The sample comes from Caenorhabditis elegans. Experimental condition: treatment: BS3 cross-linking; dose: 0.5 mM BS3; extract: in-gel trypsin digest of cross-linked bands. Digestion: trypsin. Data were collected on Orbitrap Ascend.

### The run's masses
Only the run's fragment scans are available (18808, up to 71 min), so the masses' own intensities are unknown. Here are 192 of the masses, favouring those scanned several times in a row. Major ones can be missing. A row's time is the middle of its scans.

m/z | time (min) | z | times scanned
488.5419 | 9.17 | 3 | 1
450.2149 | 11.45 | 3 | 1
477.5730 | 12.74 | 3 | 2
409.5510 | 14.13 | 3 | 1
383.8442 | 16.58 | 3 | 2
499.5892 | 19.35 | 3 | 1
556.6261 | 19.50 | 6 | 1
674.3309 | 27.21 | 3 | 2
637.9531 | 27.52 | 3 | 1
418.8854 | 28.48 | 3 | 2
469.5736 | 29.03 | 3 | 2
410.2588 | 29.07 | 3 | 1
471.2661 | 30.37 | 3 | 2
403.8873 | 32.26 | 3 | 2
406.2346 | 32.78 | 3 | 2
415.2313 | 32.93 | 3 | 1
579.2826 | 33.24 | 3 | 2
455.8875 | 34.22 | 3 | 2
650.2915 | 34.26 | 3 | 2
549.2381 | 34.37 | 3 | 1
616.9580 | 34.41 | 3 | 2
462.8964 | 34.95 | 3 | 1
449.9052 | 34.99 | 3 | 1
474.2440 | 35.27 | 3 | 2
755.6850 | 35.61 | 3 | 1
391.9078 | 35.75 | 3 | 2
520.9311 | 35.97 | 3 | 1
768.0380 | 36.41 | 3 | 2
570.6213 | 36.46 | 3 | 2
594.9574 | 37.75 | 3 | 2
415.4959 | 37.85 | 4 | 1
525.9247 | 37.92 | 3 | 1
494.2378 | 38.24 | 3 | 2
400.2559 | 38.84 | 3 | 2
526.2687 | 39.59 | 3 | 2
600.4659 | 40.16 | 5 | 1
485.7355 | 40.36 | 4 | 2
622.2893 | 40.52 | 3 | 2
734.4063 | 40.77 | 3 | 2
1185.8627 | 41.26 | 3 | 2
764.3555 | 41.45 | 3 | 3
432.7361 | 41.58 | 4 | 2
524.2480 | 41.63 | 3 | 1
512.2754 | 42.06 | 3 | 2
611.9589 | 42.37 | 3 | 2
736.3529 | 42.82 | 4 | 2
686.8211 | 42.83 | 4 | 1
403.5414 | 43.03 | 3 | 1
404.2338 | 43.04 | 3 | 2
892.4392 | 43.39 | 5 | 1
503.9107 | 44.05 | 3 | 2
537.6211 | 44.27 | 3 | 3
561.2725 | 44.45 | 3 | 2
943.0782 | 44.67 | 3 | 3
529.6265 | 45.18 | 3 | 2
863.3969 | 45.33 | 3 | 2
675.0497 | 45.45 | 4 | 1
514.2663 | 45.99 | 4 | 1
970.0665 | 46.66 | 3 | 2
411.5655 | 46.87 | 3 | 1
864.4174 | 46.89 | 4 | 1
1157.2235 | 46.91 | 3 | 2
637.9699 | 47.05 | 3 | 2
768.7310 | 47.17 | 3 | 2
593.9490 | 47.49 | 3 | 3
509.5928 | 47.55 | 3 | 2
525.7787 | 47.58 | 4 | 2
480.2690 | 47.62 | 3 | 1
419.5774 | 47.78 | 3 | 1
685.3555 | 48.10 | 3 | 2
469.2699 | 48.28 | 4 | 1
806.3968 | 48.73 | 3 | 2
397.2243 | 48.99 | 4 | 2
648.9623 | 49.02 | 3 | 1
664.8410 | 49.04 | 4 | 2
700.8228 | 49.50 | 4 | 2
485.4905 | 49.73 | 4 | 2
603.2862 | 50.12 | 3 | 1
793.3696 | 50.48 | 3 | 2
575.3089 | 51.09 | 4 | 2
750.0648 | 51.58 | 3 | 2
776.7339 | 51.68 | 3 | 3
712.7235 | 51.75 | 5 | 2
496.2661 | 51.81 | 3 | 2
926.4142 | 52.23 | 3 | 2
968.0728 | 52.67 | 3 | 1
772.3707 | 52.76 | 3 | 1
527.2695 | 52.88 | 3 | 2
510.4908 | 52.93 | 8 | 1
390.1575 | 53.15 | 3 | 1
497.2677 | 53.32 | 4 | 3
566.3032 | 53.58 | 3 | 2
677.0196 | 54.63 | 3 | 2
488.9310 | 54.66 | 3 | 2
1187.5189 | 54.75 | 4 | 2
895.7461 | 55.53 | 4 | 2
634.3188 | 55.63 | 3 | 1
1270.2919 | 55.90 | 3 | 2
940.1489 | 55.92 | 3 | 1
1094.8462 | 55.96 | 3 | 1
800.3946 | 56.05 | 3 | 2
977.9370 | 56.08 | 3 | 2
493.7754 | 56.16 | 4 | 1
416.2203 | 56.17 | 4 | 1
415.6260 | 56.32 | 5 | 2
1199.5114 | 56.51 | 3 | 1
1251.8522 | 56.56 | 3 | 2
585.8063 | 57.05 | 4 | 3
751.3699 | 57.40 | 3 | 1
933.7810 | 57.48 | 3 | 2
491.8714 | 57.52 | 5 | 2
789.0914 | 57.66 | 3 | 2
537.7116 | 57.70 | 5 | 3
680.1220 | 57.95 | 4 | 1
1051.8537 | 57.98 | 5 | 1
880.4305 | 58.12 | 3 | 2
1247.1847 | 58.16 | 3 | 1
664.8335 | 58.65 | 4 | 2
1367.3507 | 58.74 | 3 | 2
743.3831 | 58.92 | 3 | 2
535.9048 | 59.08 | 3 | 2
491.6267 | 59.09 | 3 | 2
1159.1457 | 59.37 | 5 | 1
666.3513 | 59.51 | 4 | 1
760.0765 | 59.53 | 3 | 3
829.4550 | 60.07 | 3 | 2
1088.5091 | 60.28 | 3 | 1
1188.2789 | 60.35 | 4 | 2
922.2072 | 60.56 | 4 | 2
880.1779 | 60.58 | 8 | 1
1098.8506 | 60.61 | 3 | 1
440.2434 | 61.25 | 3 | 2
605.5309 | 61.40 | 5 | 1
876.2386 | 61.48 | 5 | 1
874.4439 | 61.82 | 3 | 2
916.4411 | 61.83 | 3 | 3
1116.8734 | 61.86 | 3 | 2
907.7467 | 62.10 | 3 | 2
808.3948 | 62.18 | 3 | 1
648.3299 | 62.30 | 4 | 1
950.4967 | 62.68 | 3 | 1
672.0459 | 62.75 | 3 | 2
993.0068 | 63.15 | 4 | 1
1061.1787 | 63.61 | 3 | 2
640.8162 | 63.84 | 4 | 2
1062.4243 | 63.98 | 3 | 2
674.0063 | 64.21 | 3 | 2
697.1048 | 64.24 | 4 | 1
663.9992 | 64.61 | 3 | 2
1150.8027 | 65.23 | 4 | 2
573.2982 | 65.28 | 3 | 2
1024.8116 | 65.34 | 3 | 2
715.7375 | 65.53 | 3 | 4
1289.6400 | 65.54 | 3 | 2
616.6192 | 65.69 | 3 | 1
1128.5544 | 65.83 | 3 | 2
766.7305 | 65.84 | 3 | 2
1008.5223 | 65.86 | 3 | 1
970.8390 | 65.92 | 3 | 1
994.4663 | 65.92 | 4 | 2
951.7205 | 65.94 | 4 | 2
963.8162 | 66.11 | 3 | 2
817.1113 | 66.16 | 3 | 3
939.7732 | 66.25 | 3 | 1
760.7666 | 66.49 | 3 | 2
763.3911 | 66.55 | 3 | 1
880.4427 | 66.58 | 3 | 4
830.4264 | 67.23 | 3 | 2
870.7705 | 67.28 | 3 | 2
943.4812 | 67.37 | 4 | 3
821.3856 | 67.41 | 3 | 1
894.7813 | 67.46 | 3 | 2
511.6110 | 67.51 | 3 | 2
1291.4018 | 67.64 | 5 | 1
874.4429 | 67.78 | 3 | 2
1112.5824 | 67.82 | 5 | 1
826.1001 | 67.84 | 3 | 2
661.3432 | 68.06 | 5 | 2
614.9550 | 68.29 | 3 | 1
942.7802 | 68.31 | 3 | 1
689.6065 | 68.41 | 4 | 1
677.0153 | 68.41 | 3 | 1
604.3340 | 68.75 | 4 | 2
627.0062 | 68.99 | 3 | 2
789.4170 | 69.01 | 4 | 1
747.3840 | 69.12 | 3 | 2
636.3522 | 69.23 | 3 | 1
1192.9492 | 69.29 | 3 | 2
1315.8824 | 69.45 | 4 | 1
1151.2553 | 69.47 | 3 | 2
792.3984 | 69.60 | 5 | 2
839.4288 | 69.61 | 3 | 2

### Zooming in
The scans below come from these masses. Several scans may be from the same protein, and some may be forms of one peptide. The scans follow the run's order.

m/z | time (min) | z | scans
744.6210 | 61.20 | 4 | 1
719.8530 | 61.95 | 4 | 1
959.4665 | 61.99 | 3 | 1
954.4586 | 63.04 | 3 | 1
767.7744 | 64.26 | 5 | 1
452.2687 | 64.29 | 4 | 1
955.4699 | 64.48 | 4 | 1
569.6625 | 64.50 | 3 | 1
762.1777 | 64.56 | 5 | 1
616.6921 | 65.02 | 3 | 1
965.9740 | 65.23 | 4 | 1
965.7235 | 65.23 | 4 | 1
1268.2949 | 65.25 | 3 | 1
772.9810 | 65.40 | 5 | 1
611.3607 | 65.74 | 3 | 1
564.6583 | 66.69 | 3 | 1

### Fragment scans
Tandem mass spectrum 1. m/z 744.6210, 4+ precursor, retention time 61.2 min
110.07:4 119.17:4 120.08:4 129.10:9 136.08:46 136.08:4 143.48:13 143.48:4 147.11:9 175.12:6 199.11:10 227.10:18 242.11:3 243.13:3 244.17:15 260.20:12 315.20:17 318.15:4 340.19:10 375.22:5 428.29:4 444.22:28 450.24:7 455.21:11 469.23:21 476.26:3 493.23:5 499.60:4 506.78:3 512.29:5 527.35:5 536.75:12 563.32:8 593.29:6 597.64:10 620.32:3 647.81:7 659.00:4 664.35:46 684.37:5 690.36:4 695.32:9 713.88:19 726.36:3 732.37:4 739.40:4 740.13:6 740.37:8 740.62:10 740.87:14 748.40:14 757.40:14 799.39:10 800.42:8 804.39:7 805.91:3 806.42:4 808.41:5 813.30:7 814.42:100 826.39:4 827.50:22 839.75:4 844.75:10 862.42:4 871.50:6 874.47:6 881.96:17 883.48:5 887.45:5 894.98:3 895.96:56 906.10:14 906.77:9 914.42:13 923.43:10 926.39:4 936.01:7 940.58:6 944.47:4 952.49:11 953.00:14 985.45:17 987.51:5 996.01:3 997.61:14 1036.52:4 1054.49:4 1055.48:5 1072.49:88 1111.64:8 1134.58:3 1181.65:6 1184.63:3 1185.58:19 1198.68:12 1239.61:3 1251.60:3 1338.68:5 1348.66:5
Top hit: RATDLRADLLSDVSNYISADDTAHDLK
ID confidence: 99%
Also possible: none close
Matched peaks: imm. H = 110.07, y1-H2O = 129.10, imm. Y = 136.08, y1 = 147.11, y2 = 260.20, y3 = 375.22, b4 = 444.22, b8^2 = 450.24, b13^3 = 476.26, y9^2 = 493.23, b9^2 = 506.78, y4 = 512.29, y10^2 = 536.75, b10^2 = 563.32, y11^2 = 593.29, b16^3 = 597.64, b12^2 = 664.35, y6 = 684.37, b13^2 = 713.88, b20^3 = 726.36, prec-H2O^4 = 740.13, prec-NH3^4 = 740.37, prec-NH3^4 13C = 740.62, prec-NH3^4 13C2 = 740.87, b14-H2O^2 = 748.40, b14^2 = 757.40, y7 = 799.39, b15-NH3^2 = 805.91, b15^2 = 814.42, y23^3 = 844.75, b16-NH3^2 = 887.45, b16^2 = 895.96, b25^3 = 906.10, y8 = 914.42, b17^2 = 952.49, b17^2 13C = 953.00, y9 = 985.45, b18-NH3^2 = 987.51, b18^2 = 996.01, y10-H2O = 1054.49, y10-H2O 13C = 1055.48, y10 = 1072.49, y11 = 1185.58

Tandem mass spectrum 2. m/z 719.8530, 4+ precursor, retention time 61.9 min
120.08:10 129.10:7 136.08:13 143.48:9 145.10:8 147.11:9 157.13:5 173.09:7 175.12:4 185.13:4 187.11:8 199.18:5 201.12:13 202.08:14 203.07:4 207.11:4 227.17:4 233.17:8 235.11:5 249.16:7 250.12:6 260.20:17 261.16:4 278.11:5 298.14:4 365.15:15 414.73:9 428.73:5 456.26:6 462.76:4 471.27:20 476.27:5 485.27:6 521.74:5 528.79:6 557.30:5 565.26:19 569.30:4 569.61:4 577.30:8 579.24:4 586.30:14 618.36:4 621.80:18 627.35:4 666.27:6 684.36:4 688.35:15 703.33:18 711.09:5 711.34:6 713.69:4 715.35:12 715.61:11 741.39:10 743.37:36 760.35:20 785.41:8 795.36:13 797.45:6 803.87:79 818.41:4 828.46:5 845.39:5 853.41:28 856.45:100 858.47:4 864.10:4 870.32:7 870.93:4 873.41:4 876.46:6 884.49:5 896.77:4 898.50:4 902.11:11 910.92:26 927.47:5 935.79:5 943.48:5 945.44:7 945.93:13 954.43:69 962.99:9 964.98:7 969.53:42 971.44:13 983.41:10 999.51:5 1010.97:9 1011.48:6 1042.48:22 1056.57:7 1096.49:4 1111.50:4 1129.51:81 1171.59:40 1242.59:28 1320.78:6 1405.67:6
Top hit: ATDLRADLLSDVSNYISADDTAH[+57.0215]DLK
ID confidence: 50%
Also possible: ATDLRADLLSDVSNYISADDTAHD[+57.0215]LK 20%; none of these 30%
Localization is not certain.
Matched peaks (best match): y1-H2O = 129.10, imm. Y = 136.08, a2 = 145.10, y1 = 147.11, b2 = 173.09, int VS = 187.11, int LL-CO = 199.18, int LS = 201.12, int SN = 202.08, int SD = 203.07, int LL = 227.17, int NY-CO = 250.12, y2 = 260.20, int NY = 278.11, int SNY = 365.15, b8^2 = 428.73, int DLRA = 456.26, b9-H2O^2 = 476.27, b9^2 = 485.27, y9^2 = 521.74, b10^2 = 528.79, b5 = 557.30, y10^2 = 565.26, y4 = 569.30, b11-H2O^2 = 577.30, b11^2 = 586.30, y11^2 = 621.80, y12^2 = 703.33, prec-H2O^4 = 715.35, prec-H2O^4 13C = 715.61, y6 = 741.39, b7 = 743.37, y13^2 = 760.35, y14-NH3^2 = 795.36, y14^2 = 803.87, a8 = 828.46, y15^2 = 853.41, b8 = 856.45, y24^3 = 902.11, y16^2 = 910.92, y25^3 = 935.79, y17-H2O^2 = 945.44, y17-NH3^2 = 945.93, y17^2 = 954.43, b9 = 969.53, y8 = 971.44, y18^2 = 1010.97, y9 = 1042.48, b10 = 1056.57, y10-H2O = 1111.50, y10 = 1129.51, b11 = 1171.59, y11 = 1242.59, y12 = 1405.67

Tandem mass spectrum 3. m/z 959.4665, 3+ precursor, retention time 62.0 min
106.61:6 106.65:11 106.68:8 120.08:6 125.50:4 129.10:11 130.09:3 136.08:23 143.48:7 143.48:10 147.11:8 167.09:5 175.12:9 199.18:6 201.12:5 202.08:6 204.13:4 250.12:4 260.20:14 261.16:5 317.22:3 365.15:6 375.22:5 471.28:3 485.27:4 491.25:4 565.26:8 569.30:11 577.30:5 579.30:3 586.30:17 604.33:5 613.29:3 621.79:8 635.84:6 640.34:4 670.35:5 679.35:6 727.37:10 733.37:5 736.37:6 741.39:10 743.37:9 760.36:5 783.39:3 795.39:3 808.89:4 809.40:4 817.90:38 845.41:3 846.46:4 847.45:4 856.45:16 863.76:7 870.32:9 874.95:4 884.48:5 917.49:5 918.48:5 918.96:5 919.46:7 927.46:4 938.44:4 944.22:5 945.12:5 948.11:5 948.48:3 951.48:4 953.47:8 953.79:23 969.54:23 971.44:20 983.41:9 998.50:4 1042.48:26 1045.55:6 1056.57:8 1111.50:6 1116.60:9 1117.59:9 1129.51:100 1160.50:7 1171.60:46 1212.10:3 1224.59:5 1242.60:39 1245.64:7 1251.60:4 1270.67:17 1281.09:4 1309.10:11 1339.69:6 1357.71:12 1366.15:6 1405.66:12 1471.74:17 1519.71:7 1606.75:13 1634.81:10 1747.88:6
Compared with scan 1, the neutral mass is about 99.08 Da lighter. Recurring here: scan 1's y1, y2 and y3.
Top hit: ATDLRADLLSDVSNYISADDTAH[+57.0215]DLK
ID confidence: 90%
Also possible: none close
Matched peaks: y1-H2O = 129.10, y1-NH3 = 130.09, imm. Y = 136.08, y1 = 147.11, int LS = 201.12, int SN = 202.08, y2 = 260.20, int SNY = 365.15, y3 = 375.22, b9^2 = 485.27, y10^2 = 565.26, y4 = 569.30, b11-H2O^2 = 577.30, b11^2 = 586.30, y11-NH3^2 = 613.29, y11^2 = 621.79, b12^2 = 635.84, y5 = 640.34, b13-H2O^2 = 670.35, b13^2 = 679.35, b14-H2O^2 = 727.37, b14^2 = 736.37, y6 = 741.39, b7 = 743.37, y13^2 = 760.36, b15-H2O^2 = 808.89, b15-NH3^2 = 809.40, b15^2 = 817.90, b8 = 856.45, y23^3 = 863.76, b18^2 = 953.47, prec-NH3^3 = 953.79, b9 = 969.54, y8 = 971.44, y9 = 1042.48, b10 = 1056.57, y10-H2O = 1111.50, y10 = 1129.51, b11 = 1171.60, y11-H2O = 1224.59, y11 = 1242.60, b23^2 = 1251.60, b12 = 1270.67, b24^2 = 1309.10, b13-H2O = 1339.69, b13 = 1357.71, y12 = 1405.66, b14 = 1471.74, y13 = 1519.71, y14 = 1606.75, b15 = 1634.81, b16 = 1747.88

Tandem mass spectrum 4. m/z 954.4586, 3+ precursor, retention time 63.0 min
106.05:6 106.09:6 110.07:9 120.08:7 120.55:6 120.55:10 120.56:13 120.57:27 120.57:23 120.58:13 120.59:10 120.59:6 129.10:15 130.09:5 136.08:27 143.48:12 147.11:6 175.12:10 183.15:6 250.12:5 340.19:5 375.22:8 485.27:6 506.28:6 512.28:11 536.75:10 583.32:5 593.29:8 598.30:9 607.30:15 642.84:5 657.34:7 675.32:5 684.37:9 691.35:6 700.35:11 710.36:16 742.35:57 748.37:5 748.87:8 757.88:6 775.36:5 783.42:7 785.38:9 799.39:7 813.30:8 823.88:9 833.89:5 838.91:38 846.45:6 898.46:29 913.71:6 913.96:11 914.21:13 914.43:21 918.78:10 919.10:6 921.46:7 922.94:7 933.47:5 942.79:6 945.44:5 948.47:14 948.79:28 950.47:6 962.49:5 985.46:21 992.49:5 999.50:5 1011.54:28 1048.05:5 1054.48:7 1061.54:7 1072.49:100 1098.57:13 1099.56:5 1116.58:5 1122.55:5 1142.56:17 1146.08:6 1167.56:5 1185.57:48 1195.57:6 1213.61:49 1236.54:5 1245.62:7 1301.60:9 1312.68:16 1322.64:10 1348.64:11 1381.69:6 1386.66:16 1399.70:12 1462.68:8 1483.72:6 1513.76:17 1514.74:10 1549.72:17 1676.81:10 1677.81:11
Top hit: unassigned

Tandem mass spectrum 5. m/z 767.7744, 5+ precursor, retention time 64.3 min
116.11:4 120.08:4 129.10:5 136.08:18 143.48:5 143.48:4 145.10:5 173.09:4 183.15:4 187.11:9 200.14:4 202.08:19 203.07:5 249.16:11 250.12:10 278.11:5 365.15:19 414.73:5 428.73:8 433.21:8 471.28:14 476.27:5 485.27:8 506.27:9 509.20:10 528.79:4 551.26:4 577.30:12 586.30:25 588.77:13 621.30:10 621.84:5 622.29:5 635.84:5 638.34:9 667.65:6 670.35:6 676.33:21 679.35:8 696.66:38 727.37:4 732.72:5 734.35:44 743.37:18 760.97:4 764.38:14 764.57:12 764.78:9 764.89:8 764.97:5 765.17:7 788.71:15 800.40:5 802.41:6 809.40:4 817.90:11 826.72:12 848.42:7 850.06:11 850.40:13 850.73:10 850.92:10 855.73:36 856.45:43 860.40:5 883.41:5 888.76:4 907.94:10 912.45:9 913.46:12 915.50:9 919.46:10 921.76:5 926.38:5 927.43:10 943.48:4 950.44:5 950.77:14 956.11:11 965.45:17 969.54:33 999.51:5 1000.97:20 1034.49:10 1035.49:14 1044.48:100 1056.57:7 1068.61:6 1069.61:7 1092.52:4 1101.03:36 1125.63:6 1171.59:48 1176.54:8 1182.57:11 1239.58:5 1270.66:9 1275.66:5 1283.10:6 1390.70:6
Against scan 3, the neutral mass is about 958.46 Da heavier. Shared peaks include that scan's b9^2, b10, b11, b11^2, b12, b12^2, b13^2 and b15^2. Shifted by that mass, divided by the ion's charge: scan 3's y10^2 to 1044.48 (y18^2 here), y11^2 to 1101.03 (y19^2 here), y13^2 to 1239.58 (y21^2 here).
Top hit: ATDLRADLLSDVSNYISADDTAHDLKDANIDW[+31.9898]LR
ID confidence: 85%
Also possible: none of these 15%
Matched peaks: imm. Y = 136.08, a2 = 145.10, b2 = 173.09, int VS = 187.11, int SN = 202.08, int SD = 203.07, int NY-CO = 250.12, int NY = 278.11, int SNY = 365.15, b8^2 = 428.73, b9-H2O^2 = 476.27, b9^2 = 485.27, y3 = 506.27, b10^2 = 528.79, b11-H2O^2 = 577.30, b11^2 = 586.30, y4 = 621.30, b12^2 = 635.84, y10^2 = 638.34, y17^3 = 667.65, b13-H2O^2 = 670.35, b13^2 = 679.35, y18^3 = 696.66, b14-H2O^2 = 727.37, y19^3 = 734.35, b7 = 743.37, y12^2 = 764.38, y20^3 = 788.71, b15-NH3^2 = 809.40, b15^2 = 817.90, y21^3 = 826.72, y6 = 848.42, y22^3 = 855.73, b8 = 856.45, y23^3 = 888.76, y15^2 = 907.94, y7 = 919.46, y25^3 = 956.11, y16^2 = 965.45, b9 = 969.54, y17^2 = 1000.97, y8 = 1034.49, y18-H2O^2 = 1035.49, y18^2 = 1044.48, b10 = 1056.57, y19-NH3^2 = 1092.52, y19^2 = 1101.03, b11 = 1171.59, y20^2 = 1182.57, y21^2 = 1239.58, b12 = 1270.66, y10 = 1275.66, y22^2 = 1283.10, y11 = 1390.70

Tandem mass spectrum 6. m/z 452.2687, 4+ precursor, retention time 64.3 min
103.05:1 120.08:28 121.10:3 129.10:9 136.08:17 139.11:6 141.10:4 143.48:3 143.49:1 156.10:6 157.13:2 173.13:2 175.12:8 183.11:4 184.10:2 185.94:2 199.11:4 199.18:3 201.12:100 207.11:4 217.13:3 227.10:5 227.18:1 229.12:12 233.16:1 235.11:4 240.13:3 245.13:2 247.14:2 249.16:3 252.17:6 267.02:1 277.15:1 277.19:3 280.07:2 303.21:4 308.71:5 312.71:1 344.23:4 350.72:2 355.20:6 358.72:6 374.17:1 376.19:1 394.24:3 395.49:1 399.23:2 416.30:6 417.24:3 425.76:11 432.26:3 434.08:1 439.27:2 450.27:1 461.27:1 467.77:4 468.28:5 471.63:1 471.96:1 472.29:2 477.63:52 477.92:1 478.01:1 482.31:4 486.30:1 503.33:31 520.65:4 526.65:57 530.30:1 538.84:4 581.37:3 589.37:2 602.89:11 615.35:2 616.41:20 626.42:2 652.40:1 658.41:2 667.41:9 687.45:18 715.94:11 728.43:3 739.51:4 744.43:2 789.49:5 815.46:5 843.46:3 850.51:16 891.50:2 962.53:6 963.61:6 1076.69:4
Top hit: DIFPEKLIYALSIKR
ID confidence: 99%
Also possible: none close
Matched peaks: imm. F = 120.08, imm. Y = 136.08, y1 = 175.12, int PE-CO = 199.11, int LI-CO = 199.18, a2 = 201.12, int YA-CO = 207.11, int FP-CO = 217.13, int PE = 227.10, int LI = 227.18, b2 = 229.12, int YA = 235.11, int FP = 245.13, int IY-CO = 249.16, y4^2 = 252.17, int IY = 277.15, y2 = 303.21, y5^2 = 308.71, y6^2 = 344.23, int PEK = 355.20, int FPE = 374.17, b3 = 376.19, y3 = 416.30, y7^2 = 425.76, int LIYA = 461.27, int PEKL = 468.28, y12^3 = 477.63, y8^2 = 482.31, y4-NH3 = 486.30, y4 = 503.33, y13^3 = 526.65, y9^2 = 538.84, int PEKLI = 581.37, y10^2 = 602.89, y5 = 616.41, y11-H2O^2 = 658.41, y11^2 = 667.41, y6 = 687.45, y12^2 = 715.94, int PEKLIY = 744.43, a7 = 815.46, b7 = 843.46, y7 = 850.51, y9 = 1076.69

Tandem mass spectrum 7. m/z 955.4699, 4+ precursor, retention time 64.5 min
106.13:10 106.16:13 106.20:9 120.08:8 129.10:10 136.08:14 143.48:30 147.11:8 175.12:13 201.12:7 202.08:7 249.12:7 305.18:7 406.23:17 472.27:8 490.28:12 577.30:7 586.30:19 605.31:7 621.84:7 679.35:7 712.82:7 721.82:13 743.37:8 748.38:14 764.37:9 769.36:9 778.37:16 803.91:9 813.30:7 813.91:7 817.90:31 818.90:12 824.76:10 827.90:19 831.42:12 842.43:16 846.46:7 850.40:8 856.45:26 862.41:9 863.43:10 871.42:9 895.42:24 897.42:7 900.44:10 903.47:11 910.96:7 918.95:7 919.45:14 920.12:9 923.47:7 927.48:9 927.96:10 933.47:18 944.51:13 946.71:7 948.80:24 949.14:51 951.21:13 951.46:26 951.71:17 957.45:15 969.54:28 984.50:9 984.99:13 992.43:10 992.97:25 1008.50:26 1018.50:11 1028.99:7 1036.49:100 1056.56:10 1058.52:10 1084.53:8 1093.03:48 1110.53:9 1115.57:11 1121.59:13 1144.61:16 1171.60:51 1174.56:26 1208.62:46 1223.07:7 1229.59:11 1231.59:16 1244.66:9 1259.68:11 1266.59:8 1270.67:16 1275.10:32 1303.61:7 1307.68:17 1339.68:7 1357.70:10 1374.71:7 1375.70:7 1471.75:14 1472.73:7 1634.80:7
Relative to scan 5, this peptide measures about 15.99 Da lighter. The peaks in common include scan 5's b8, b9, b10, b11, b11^2, b12, b13^2 and b15^2. Shifted by that mass: that scan's y3 to 490.28, y4 to 605.31, y7 to 903.47, y8 to 1018.50, y10 to 1259.68.
Top hit: ATDLRADLLSDVSNYISADDTAHDLKDANIDW[+15.9949]LR
ID confidence: 75%
Also possible: none of these 25%
Matched peaks: imm. Y = 136.08, y1 = 175.12, int LS = 201.12, int SN = 202.08, y3-H2O = 472.27, y3 = 490.28, b11-H2O^2 = 577.30, b11^2 = 586.30, y4 = 605.31, b13^2 = 679.35, b7 = 743.37, b15^2 = 817.90, y14^2 = 842.43, y22^3 = 850.40, b8 = 856.45, y7 = 903.47, prec-NH3^4 = 951.21, prec-NH3^4 13C = 951.46, prec-NH3^4 13C2 = 951.71, y16^2 = 957.45, b9 = 969.54, y17^2 = 992.97, y8 = 1018.50, y18^2 = 1036.49, b10 = 1056.56, y19-NH3^2 = 1084.53, y19^2 = 1093.03, b31^3 = 1110.53, b11 = 1171.60, y20^2 = 1174.56, b23^2 = 1223.07, y21^2 = 1231.59, y10 = 1259.68, y22-NH3^2 = 1266.59, b12 = 1270.67, y22^2 = 1275.10, b13-H2O = 1339.68, b13 = 1357.70, y11 = 1374.71, y11 13C = 1375.70, b14 = 1471.75, b15 = 1634.80

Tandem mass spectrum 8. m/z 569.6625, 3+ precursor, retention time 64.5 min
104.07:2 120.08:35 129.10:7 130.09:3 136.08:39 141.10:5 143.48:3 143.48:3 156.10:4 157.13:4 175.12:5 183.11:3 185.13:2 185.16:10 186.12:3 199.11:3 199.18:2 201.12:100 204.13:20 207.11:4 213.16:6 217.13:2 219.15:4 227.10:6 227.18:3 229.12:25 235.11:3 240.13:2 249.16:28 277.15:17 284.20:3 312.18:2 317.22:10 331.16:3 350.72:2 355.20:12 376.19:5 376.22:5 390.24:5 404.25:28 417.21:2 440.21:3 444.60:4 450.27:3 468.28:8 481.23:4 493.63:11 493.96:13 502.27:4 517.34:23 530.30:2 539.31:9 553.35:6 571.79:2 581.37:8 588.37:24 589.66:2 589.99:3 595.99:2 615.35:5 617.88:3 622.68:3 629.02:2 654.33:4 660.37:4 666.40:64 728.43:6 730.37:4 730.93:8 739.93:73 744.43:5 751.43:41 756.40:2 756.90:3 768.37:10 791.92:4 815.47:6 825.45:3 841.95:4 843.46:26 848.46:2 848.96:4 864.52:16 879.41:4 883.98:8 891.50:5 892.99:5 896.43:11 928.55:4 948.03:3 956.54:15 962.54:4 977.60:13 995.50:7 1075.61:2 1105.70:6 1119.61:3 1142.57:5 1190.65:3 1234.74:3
Top hit: no confident match

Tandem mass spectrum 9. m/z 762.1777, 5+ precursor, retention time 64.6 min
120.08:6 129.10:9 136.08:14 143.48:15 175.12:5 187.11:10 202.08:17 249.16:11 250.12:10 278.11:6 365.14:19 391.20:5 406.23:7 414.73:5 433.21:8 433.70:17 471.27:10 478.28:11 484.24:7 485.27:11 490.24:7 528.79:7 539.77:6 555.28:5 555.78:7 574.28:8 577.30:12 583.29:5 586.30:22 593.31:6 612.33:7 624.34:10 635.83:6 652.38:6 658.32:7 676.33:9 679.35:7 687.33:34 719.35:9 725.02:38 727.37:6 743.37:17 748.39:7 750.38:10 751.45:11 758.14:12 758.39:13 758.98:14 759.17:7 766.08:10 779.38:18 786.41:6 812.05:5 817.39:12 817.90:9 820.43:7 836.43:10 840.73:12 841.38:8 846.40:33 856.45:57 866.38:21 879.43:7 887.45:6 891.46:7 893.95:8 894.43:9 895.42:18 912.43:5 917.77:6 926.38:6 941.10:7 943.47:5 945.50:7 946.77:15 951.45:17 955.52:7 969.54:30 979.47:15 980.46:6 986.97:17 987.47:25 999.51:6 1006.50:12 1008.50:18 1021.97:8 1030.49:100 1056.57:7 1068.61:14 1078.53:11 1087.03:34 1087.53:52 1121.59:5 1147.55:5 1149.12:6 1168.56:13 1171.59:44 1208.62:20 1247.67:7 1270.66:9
Compared with scan 5, the neutral mass is about 27.98 Da lighter. Shared peaks include scan 5's b10, b10^2, b11, b11^2, b12, b12^2, b13^2 and b15^2. Shifted by that mass: scan 5's y3 to 478.28, y4 to 593.31, y6 to 820.43, y7 to 891.46, y8 to 1006.50.
Top hit: ATDLRADLLSDVSNYISADDTAHDLKDANIDW[+3.9949]LR
ID confidence: 85%
Also possible: none of these 15%
Matched peaks: imm. Y = 136.08, y1 = 175.12, int VS = 187.11, int SN = 202.08, int NY-CO = 250.12, int NY = 278.11, int SNY = 365.14, int NYI = 391.20, y3 = 478.28, b9^2 = 485.27, b10^2 = 528.79, b11-H2O^2 = 577.30, b11^2 = 586.30, y4 = 593.31, y10^2 = 624.34, b12^2 = 635.83, y17^3 = 658.32, b13^2 = 679.35, y18^3 = 687.33, y19^3 = 725.02, b14-H2O^2 = 727.37, b7 = 743.37, y12^2 = 750.38, y20^3 = 779.38, y21^3 = 817.39, b15^2 = 817.90, y6 = 820.43, y14^2 = 836.43, y22^3 = 846.40, b8 = 856.45, y23^3 = 879.43, y7 = 891.46, y15^2 = 893.95, y24^3 = 917.77, y25^3 = 946.77, y16^2 = 951.45, b9 = 969.54, y17^2 = 986.97, y17^2 13C = 987.47, y8 = 1006.50, y18-NH3^2 = 1021.97, y18^2 = 1030.49, b10 = 1056.57, y19^2 = 1087.03, y19^2 13C = 1087.53, y20^2 = 1168.56, b11 = 1171.59, y10 = 1247.67, b12 = 1270.66

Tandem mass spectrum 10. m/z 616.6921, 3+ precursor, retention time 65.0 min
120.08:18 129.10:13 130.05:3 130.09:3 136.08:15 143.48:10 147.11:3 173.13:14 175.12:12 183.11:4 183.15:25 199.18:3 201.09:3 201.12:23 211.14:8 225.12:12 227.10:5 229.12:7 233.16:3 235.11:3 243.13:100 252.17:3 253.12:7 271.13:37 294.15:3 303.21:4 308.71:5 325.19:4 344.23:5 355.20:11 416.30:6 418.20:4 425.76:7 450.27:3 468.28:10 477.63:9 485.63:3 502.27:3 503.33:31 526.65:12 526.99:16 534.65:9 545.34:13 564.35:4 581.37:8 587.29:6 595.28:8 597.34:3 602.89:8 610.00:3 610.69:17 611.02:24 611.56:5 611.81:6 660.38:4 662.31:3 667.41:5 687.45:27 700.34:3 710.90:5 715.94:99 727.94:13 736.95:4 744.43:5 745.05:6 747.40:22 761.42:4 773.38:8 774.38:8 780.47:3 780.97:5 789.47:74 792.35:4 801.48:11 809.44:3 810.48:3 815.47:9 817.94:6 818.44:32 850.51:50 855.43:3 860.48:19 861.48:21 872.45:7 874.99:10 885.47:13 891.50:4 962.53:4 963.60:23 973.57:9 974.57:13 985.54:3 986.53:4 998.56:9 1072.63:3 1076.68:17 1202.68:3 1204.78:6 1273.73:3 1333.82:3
Compared with scan 6, the neutral mass is about 42.01 Da heavier. The peaks in common include scan 6's y7, y7^2, y9, y10^2, y11^2, y12^2, y12^3 and y13^3. Moved by the same mass: that scan's b2 to 271.13, b3 to 418.20, b7 to 885.47.
Top hit: [+42.0106]-DIFPEKLIYALSIKR
ID confidence: 65%
Also possible: none of these 35%
Matched peaks: imm. F = 120.08, a1 = 130.05, imm. Y = 136.08, int LS-CO = 173.13, y1 = 175.12, int LS-H2O = 183.11, int LS = 201.12, int PE = 227.10, int YA = 235.11, a2 = 243.13, y4^2 = 252.17, b2-H2O = 253.12, b2 = 271.13, y2 = 303.21, y5^2 = 308.71, y6^2 = 344.23, int PEK = 355.20, y3 = 416.30, b3 = 418.20, y7^2 = 425.76, int PEKL = 468.28, y12^3 = 477.63, int FPEK = 502.27, y4 = 503.33, y13^3 = 526.65, y13^3 13C = 526.99, y14^3 = 564.35, int PEKLI = 581.37, y10^2 = 602.89, prec-H2O^3 = 610.69, prec-H2O^3 13C = 611.02, y11^2 = 667.41, y6 = 687.45, y12^2 = 715.94, int PEKLIY = 744.43, y13-H2O^2 = 780.47, y13-NH3^2 = 780.97, y13^2 = 789.47, y7 = 850.51, b7 = 885.47, y8 = 963.60, b8 = 998.56, y9 = 1076.68, y10 = 1204.78, y11 = 1333.82

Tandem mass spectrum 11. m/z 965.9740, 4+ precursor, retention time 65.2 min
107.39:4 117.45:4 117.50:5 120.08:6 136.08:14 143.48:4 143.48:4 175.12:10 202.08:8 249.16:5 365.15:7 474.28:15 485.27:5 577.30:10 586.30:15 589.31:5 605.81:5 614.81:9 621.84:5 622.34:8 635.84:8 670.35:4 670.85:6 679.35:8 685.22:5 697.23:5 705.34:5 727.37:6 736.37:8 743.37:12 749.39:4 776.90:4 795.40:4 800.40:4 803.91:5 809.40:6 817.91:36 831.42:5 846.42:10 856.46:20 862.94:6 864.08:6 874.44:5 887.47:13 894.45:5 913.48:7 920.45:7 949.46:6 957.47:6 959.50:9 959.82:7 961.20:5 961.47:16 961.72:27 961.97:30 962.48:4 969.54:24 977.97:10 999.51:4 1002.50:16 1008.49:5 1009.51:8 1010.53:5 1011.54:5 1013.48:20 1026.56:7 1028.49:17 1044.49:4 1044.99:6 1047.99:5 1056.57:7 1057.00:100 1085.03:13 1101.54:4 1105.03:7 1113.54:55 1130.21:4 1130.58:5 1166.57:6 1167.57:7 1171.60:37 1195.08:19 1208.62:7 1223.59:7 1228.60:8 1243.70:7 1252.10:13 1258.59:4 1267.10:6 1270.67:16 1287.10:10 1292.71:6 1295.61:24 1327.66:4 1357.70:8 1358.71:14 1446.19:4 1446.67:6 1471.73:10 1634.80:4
Top hit: not identified

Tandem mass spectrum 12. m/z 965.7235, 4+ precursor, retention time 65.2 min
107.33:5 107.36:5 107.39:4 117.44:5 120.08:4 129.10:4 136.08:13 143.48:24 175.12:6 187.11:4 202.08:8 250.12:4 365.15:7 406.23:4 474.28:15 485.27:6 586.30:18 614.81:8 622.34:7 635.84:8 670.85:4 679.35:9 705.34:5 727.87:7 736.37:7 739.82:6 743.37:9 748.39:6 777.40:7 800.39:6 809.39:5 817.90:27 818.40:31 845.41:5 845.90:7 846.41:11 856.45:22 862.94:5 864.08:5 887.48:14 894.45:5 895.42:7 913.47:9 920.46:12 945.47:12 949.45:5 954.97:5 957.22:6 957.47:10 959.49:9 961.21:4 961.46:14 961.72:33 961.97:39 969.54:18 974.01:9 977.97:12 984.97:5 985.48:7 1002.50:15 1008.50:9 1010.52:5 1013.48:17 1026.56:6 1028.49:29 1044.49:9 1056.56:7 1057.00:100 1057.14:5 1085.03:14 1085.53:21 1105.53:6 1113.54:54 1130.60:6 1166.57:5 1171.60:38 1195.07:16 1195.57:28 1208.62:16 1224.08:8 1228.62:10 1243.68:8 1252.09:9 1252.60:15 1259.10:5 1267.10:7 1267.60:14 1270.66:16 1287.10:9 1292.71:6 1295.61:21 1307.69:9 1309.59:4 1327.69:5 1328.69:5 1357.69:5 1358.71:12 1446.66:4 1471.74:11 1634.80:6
Top hit: ATDLRADLLSDVSNYISADDTAH[+57.0215]DLKDANIDWLR
ID confidence: 40%
Also possible: ATDLRADLLSDVSNYISADD[+57.0215]TAHDLKDANIDWLR 15%; none of these 45%
Localization is not certain.
Matched peaks (best match): imm. Y = 136.08, y1 = 175.12, int VS = 187.11, int SN = 202.08, int SNY = 365.15, y3 = 474.28, b9^2 = 485.27, b11^2 = 586.30, y10^2 = 622.34, b12^2 = 635.84, b13-NH3^2 = 670.85, b13^2 = 679.35, b14-NH3^2 = 727.87, b14^2 = 736.37, b7 = 743.37, b15-NH3^2 = 809.39, b15^2 = 817.90, b15^2 13C = 818.40, b8 = 856.45, y14^2 = 862.94, y22^3 = 864.08, y7 = 887.48, y15^2 = 920.46, prec-H2O^4 = 961.21, prec-NH3^4 = 961.46, prec-NH3^4 13C = 961.72, prec-NH3^4 13C2 = 961.97, b9 = 969.54, y16^2 = 977.97, y8-NH3 = 985.48, y8 = 1002.50, y17^2 = 1013.48, b10 = 1056.56, y18^2 = 1057.00, y19^2 = 1113.54, y9 = 1130.60, b11 = 1171.60, y20^2 = 1195.07, y20^2 13C = 1195.57, y10 = 1243.68, y21^2 = 1252.09, y21^2 13C = 1252.60, b12 = 1270.66, y22-NH3^2 = 1287.10, y22^2 = 1295.61, b13 = 1357.69, y11 = 1358.71, b14 = 1471.74, b15 = 1634.80

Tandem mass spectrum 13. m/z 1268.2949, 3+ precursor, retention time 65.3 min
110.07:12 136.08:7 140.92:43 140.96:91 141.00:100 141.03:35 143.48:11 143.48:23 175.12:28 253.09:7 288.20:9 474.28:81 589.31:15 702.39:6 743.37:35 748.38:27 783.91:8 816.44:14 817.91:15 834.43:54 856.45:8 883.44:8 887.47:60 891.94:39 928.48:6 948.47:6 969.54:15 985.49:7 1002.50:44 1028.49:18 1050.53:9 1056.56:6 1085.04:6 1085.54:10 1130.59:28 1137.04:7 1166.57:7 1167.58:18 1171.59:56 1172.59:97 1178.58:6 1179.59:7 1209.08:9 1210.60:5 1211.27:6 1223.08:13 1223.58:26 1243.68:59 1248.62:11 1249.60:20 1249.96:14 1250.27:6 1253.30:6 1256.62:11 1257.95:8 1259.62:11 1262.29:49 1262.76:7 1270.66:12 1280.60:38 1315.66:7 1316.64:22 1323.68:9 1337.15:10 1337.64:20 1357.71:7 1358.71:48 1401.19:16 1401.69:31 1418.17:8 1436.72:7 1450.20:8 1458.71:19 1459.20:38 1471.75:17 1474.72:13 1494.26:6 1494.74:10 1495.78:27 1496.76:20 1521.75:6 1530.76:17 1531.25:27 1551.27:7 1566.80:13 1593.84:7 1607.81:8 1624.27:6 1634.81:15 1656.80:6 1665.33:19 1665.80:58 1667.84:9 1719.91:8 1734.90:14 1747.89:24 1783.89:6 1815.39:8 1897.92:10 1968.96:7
Compared with scan 9, the neutral mass is about 3.99 Da lighter. The peaks in common include that scan's b7, b8, b9, b10, b11, b12, b15^2 and y1. Shifted by that mass: that scan's y3 to 474.28, y4 to 589.31, y6 to 816.44, y7 to 887.47, y8 to 1002.50.
Top hit: ATDLRADLLSDVSNYISADDTAHDLKDANIDWLR
ID confidence: 99%
Also possible: none close
Matched peaks: imm. H = 110.07, imm. Y = 136.08, y1 = 175.12, int HD = 253.09, y2 = 288.20, y3 = 474.28, y4 = 589.31, y5 = 702.39, b7 = 743.37, y12^2 = 748.38, y13^2 = 783.91, y6 = 816.44, b15^2 = 817.91, y14^2 = 834.43, b8 = 856.45, y15-NH3^2 = 883.44, y7 = 887.47, y15^2 = 891.94, b9 = 969.54, y8-NH3 = 985.49, y8 = 1002.50, y18^2 = 1028.49, b10 = 1056.56, y19^2 = 1085.04, y19^2 13C = 1085.54, y9 = 1130.59, y20^2 = 1166.57, b11 = 1171.59, y31^3 = 1172.59, b23^2 = 1223.08, y21^2 = 1223.58, y10 = 1243.68, prec-H2O^3 = 1262.29, b12 = 1270.66, b24^2 = 1280.60, y23^2 = 1316.64, b25^2 = 1337.15, b25^2 13C = 1337.64, b13 = 1357.71, y11 = 1358.71, b26^2 = 1401.19, b26^2 13C = 1401.69, b27-NH3^2 = 1450.20, b27^2 = 1458.71, b27^2 13C = 1459.20, b14 = 1471.75, y12 = 1495.78, y27-H2O^2 = 1521.75, y27^2 = 1530.76, b29^2 = 1551.27, y13 = 1566.80, b30^2 = 1607.81, b15 = 1634.81, b31-NH3^2 = 1656.80, b31^2 = 1665.33, y14 = 1667.84, b16 = 1747.89, y16 = 1897.92, y17 = 1968.96

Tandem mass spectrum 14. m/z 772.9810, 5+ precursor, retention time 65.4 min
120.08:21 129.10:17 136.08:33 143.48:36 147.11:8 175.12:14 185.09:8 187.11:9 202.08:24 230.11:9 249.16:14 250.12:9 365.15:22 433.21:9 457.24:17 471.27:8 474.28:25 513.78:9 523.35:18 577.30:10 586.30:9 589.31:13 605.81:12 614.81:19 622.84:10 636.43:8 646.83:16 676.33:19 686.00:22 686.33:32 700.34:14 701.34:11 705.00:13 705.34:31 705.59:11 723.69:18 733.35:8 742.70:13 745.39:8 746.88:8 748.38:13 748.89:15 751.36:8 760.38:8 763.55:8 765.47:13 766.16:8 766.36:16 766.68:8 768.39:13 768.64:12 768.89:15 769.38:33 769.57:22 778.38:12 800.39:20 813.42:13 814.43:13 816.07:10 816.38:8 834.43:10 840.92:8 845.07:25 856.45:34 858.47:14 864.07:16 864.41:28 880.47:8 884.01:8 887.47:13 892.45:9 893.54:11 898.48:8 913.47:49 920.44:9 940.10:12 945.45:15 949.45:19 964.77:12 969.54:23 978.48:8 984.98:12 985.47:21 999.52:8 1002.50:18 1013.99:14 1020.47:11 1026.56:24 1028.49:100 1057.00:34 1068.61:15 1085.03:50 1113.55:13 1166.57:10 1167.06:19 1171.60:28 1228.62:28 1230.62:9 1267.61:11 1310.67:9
Top hit: no confident match

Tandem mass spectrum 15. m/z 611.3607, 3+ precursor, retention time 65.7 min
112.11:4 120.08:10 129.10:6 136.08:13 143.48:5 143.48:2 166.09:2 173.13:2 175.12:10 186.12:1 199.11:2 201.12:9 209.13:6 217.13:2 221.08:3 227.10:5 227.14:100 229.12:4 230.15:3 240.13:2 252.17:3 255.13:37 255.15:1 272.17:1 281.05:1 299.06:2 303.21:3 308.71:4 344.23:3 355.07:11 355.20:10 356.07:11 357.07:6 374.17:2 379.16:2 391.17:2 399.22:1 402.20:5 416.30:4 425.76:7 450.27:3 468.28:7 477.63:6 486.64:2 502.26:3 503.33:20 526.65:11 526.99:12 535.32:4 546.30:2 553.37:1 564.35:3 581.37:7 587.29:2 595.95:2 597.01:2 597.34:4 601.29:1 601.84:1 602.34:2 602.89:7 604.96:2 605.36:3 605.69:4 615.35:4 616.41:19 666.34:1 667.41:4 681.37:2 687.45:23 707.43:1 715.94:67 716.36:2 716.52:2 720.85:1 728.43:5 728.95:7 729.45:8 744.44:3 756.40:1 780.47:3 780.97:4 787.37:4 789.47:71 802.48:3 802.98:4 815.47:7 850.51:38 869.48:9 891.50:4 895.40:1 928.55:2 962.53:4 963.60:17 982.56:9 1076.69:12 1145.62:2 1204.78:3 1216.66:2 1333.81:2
Compared with scan 6, this peptide measures about 26.01 Da heavier. Recurring here: scan 6's y7, y7^2, y9, y10^2, y11^2, y12^2, y12^3 and y13^3. Shifted by that mass: that scan's b2 to 255.13, b3 to 402.20, b7 to 869.48.
Top hit: [+26.0157]-DIFPEKLIYALSIKR
ID confidence: 80%
Also possible: none of these 20%
Matched peaks: imm. F = 120.08, imm. Y = 136.08, int LS-CO = 173.13, y1 = 175.12, int PE-CO = 199.11, int LS = 201.12, int PE = 227.10, a2 = 227.14, y4^2 = 252.17, b2 = 255.13, y2 = 303.21, y5^2 = 308.71, y6^2 = 344.23, int PEK = 355.20, int FPE = 374.17, b3 = 402.20, y3 = 416.30, y7^2 = 425.76, int PEKL = 468.28, y12^3 = 477.63, int FPEK = 502.26, y4 = 503.33, y13^3 = 526.65, y13^3 13C = 526.99, y14^3 = 564.35, int PEKLI = 581.37, y10^2 = 602.89, prec-H2O^3 = 605.36, prec-NH3^3 = 605.69, y5 = 616.41, y11^2 = 667.41, y6 = 687.45, y12-NH3^2 = 707.43, y12^2 = 715.94, b6 = 756.40, y13-H2O^2 = 780.47, y13-H2O^2 13C = 780.97, y13^2 = 789.47, y7 = 850.51, b7 = 869.48, y8 = 963.60, b8 = 982.56, y9 = 1076.69, b9 = 1145.62, y10 = 1204.78, b10 = 1216.66, y11 = 1333.81

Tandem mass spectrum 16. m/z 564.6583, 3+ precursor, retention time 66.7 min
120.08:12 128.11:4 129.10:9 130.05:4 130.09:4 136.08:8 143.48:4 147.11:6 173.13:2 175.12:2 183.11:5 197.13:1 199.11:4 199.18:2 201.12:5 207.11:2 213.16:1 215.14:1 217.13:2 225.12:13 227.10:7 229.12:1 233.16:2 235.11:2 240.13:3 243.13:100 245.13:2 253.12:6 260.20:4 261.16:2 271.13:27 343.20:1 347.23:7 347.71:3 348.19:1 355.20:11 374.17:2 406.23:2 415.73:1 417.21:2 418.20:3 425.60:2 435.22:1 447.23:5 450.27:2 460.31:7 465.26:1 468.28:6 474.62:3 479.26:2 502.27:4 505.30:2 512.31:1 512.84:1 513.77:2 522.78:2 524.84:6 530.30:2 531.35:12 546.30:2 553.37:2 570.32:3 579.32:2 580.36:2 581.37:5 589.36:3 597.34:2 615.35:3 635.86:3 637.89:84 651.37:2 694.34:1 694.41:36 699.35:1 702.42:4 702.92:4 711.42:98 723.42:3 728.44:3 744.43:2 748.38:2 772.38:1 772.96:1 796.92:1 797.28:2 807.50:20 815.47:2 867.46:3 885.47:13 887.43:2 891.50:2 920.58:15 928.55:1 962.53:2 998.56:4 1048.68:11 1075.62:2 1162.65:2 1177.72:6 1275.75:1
Top hit: [+42.0106]-DIFPEKLIYALSIK
ID confidence: 80%
Also possible: none of these 20%
Matched peaks: imm. F = 120.08, y1-H2O = 129.10, a1 = 130.05, y1-NH3 = 130.09, imm. Y = 136.08, y1 = 147.11, int LS-CO = 173.13, int LS-H2O = 183.11, int PE-CO = 199.11, int LS = 201.12, int YA-CO = 207.11, int FP-CO = 217.13, int PE = 227.10, int IF-CO = 233.16, int YA = 235.11, a2 = 243.13, int FP = 245.13, b2-H2O = 253.12, y2 = 260.20, int IF = 261.16, b2 = 271.13, y3 = 347.23, y6^2 = 347.71, int IYA = 348.19, int PEK = 355.20, int FPE = 374.17, b3 = 418.20, y11^3 = 425.60, int YALS = 435.22, y4 = 460.31, int PEKL = 468.28, y12^3 = 474.62, int FPEK = 502.27, y13^3 = 512.31, y9^2 = 524.84, y5 = 531.35, y10-H2O^2 = 580.36, int PEKLI = 581.37, y10^2 = 589.36, y11^2 = 637.89, y6 = 694.41, y12-H2O^2 = 702.42, y12-H2O^2 13C = 702.92, y12^2 = 711.42, int PEKLIY = 744.43, b6 = 772.38, y7 = 807.50, b7-H2O = 867.46, b7 = 885.47, y8 = 920.58, b8 = 998.56, y9 = 1048.68, y10 = 1177.72

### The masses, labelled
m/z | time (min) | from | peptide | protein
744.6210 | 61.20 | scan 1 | RATDLRADLLSDVSNYISADDTAHDLK | dpy-26
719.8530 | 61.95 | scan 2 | ATDLRADLLSDVSNYISADDTAH[+57.0215]DLK (uncertain) | dpy-26, if the peptide is right
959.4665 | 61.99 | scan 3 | ATDLRADLLSDVSNYISADDTAH[+57.0215]DLK | dpy-26
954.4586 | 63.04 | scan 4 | unlabelled | -
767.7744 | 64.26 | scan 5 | ATDLRADLLSDVSNYISADDTAHDLKDANIDW[+31.9898]LR | dpy-26
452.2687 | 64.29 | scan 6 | DIFPEKLIYALSIKR | dpy-26
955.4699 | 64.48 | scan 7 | ATDLRADLLSDVSNYISADDTAHDLKDANIDW[+15.9949]LR (uncertain) | dpy-26, if the peptide is right
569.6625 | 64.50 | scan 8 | unlabelled | -
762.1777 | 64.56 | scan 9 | ATDLRADLLSDVSNYISADDTAHDLKDANIDW[+3.9949]LR | dpy-26
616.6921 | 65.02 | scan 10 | [+42.0106]-DIFPEKLIYALSIKR (uncertain) | dpy-26, if the peptide is right
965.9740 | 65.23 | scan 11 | unlabelled | -
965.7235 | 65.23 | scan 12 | ATDLRADLLSDVSNYISADDTAH[+57.0215]DLKDANIDWLR (only a guess) | dpy-26, if the peptide is right
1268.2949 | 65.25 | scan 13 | ATDLRADLLSDVSNYISADDTAHDLKDANIDWLR | dpy-26
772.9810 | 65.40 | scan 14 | unlabelled | -
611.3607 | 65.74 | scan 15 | [+26.0157]-DIFPEKLIYALSIKR (uncertain) | dpy-26, if the peptide is right
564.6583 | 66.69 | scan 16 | [+42.0106]-DIFPEKLIYALSIK (uncertain) | dpy-26, if the peptide is right

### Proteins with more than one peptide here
- Scans 1, 3, 5, 6, 9 and 13: 4 peptides of Condensin complex subunit dpy-26 (dpy-26, G5EGE9). These scans cover residues 215-263 of its 1263 residues. Scans 2, 7, 10, 12, 15 and 16 may belong here too.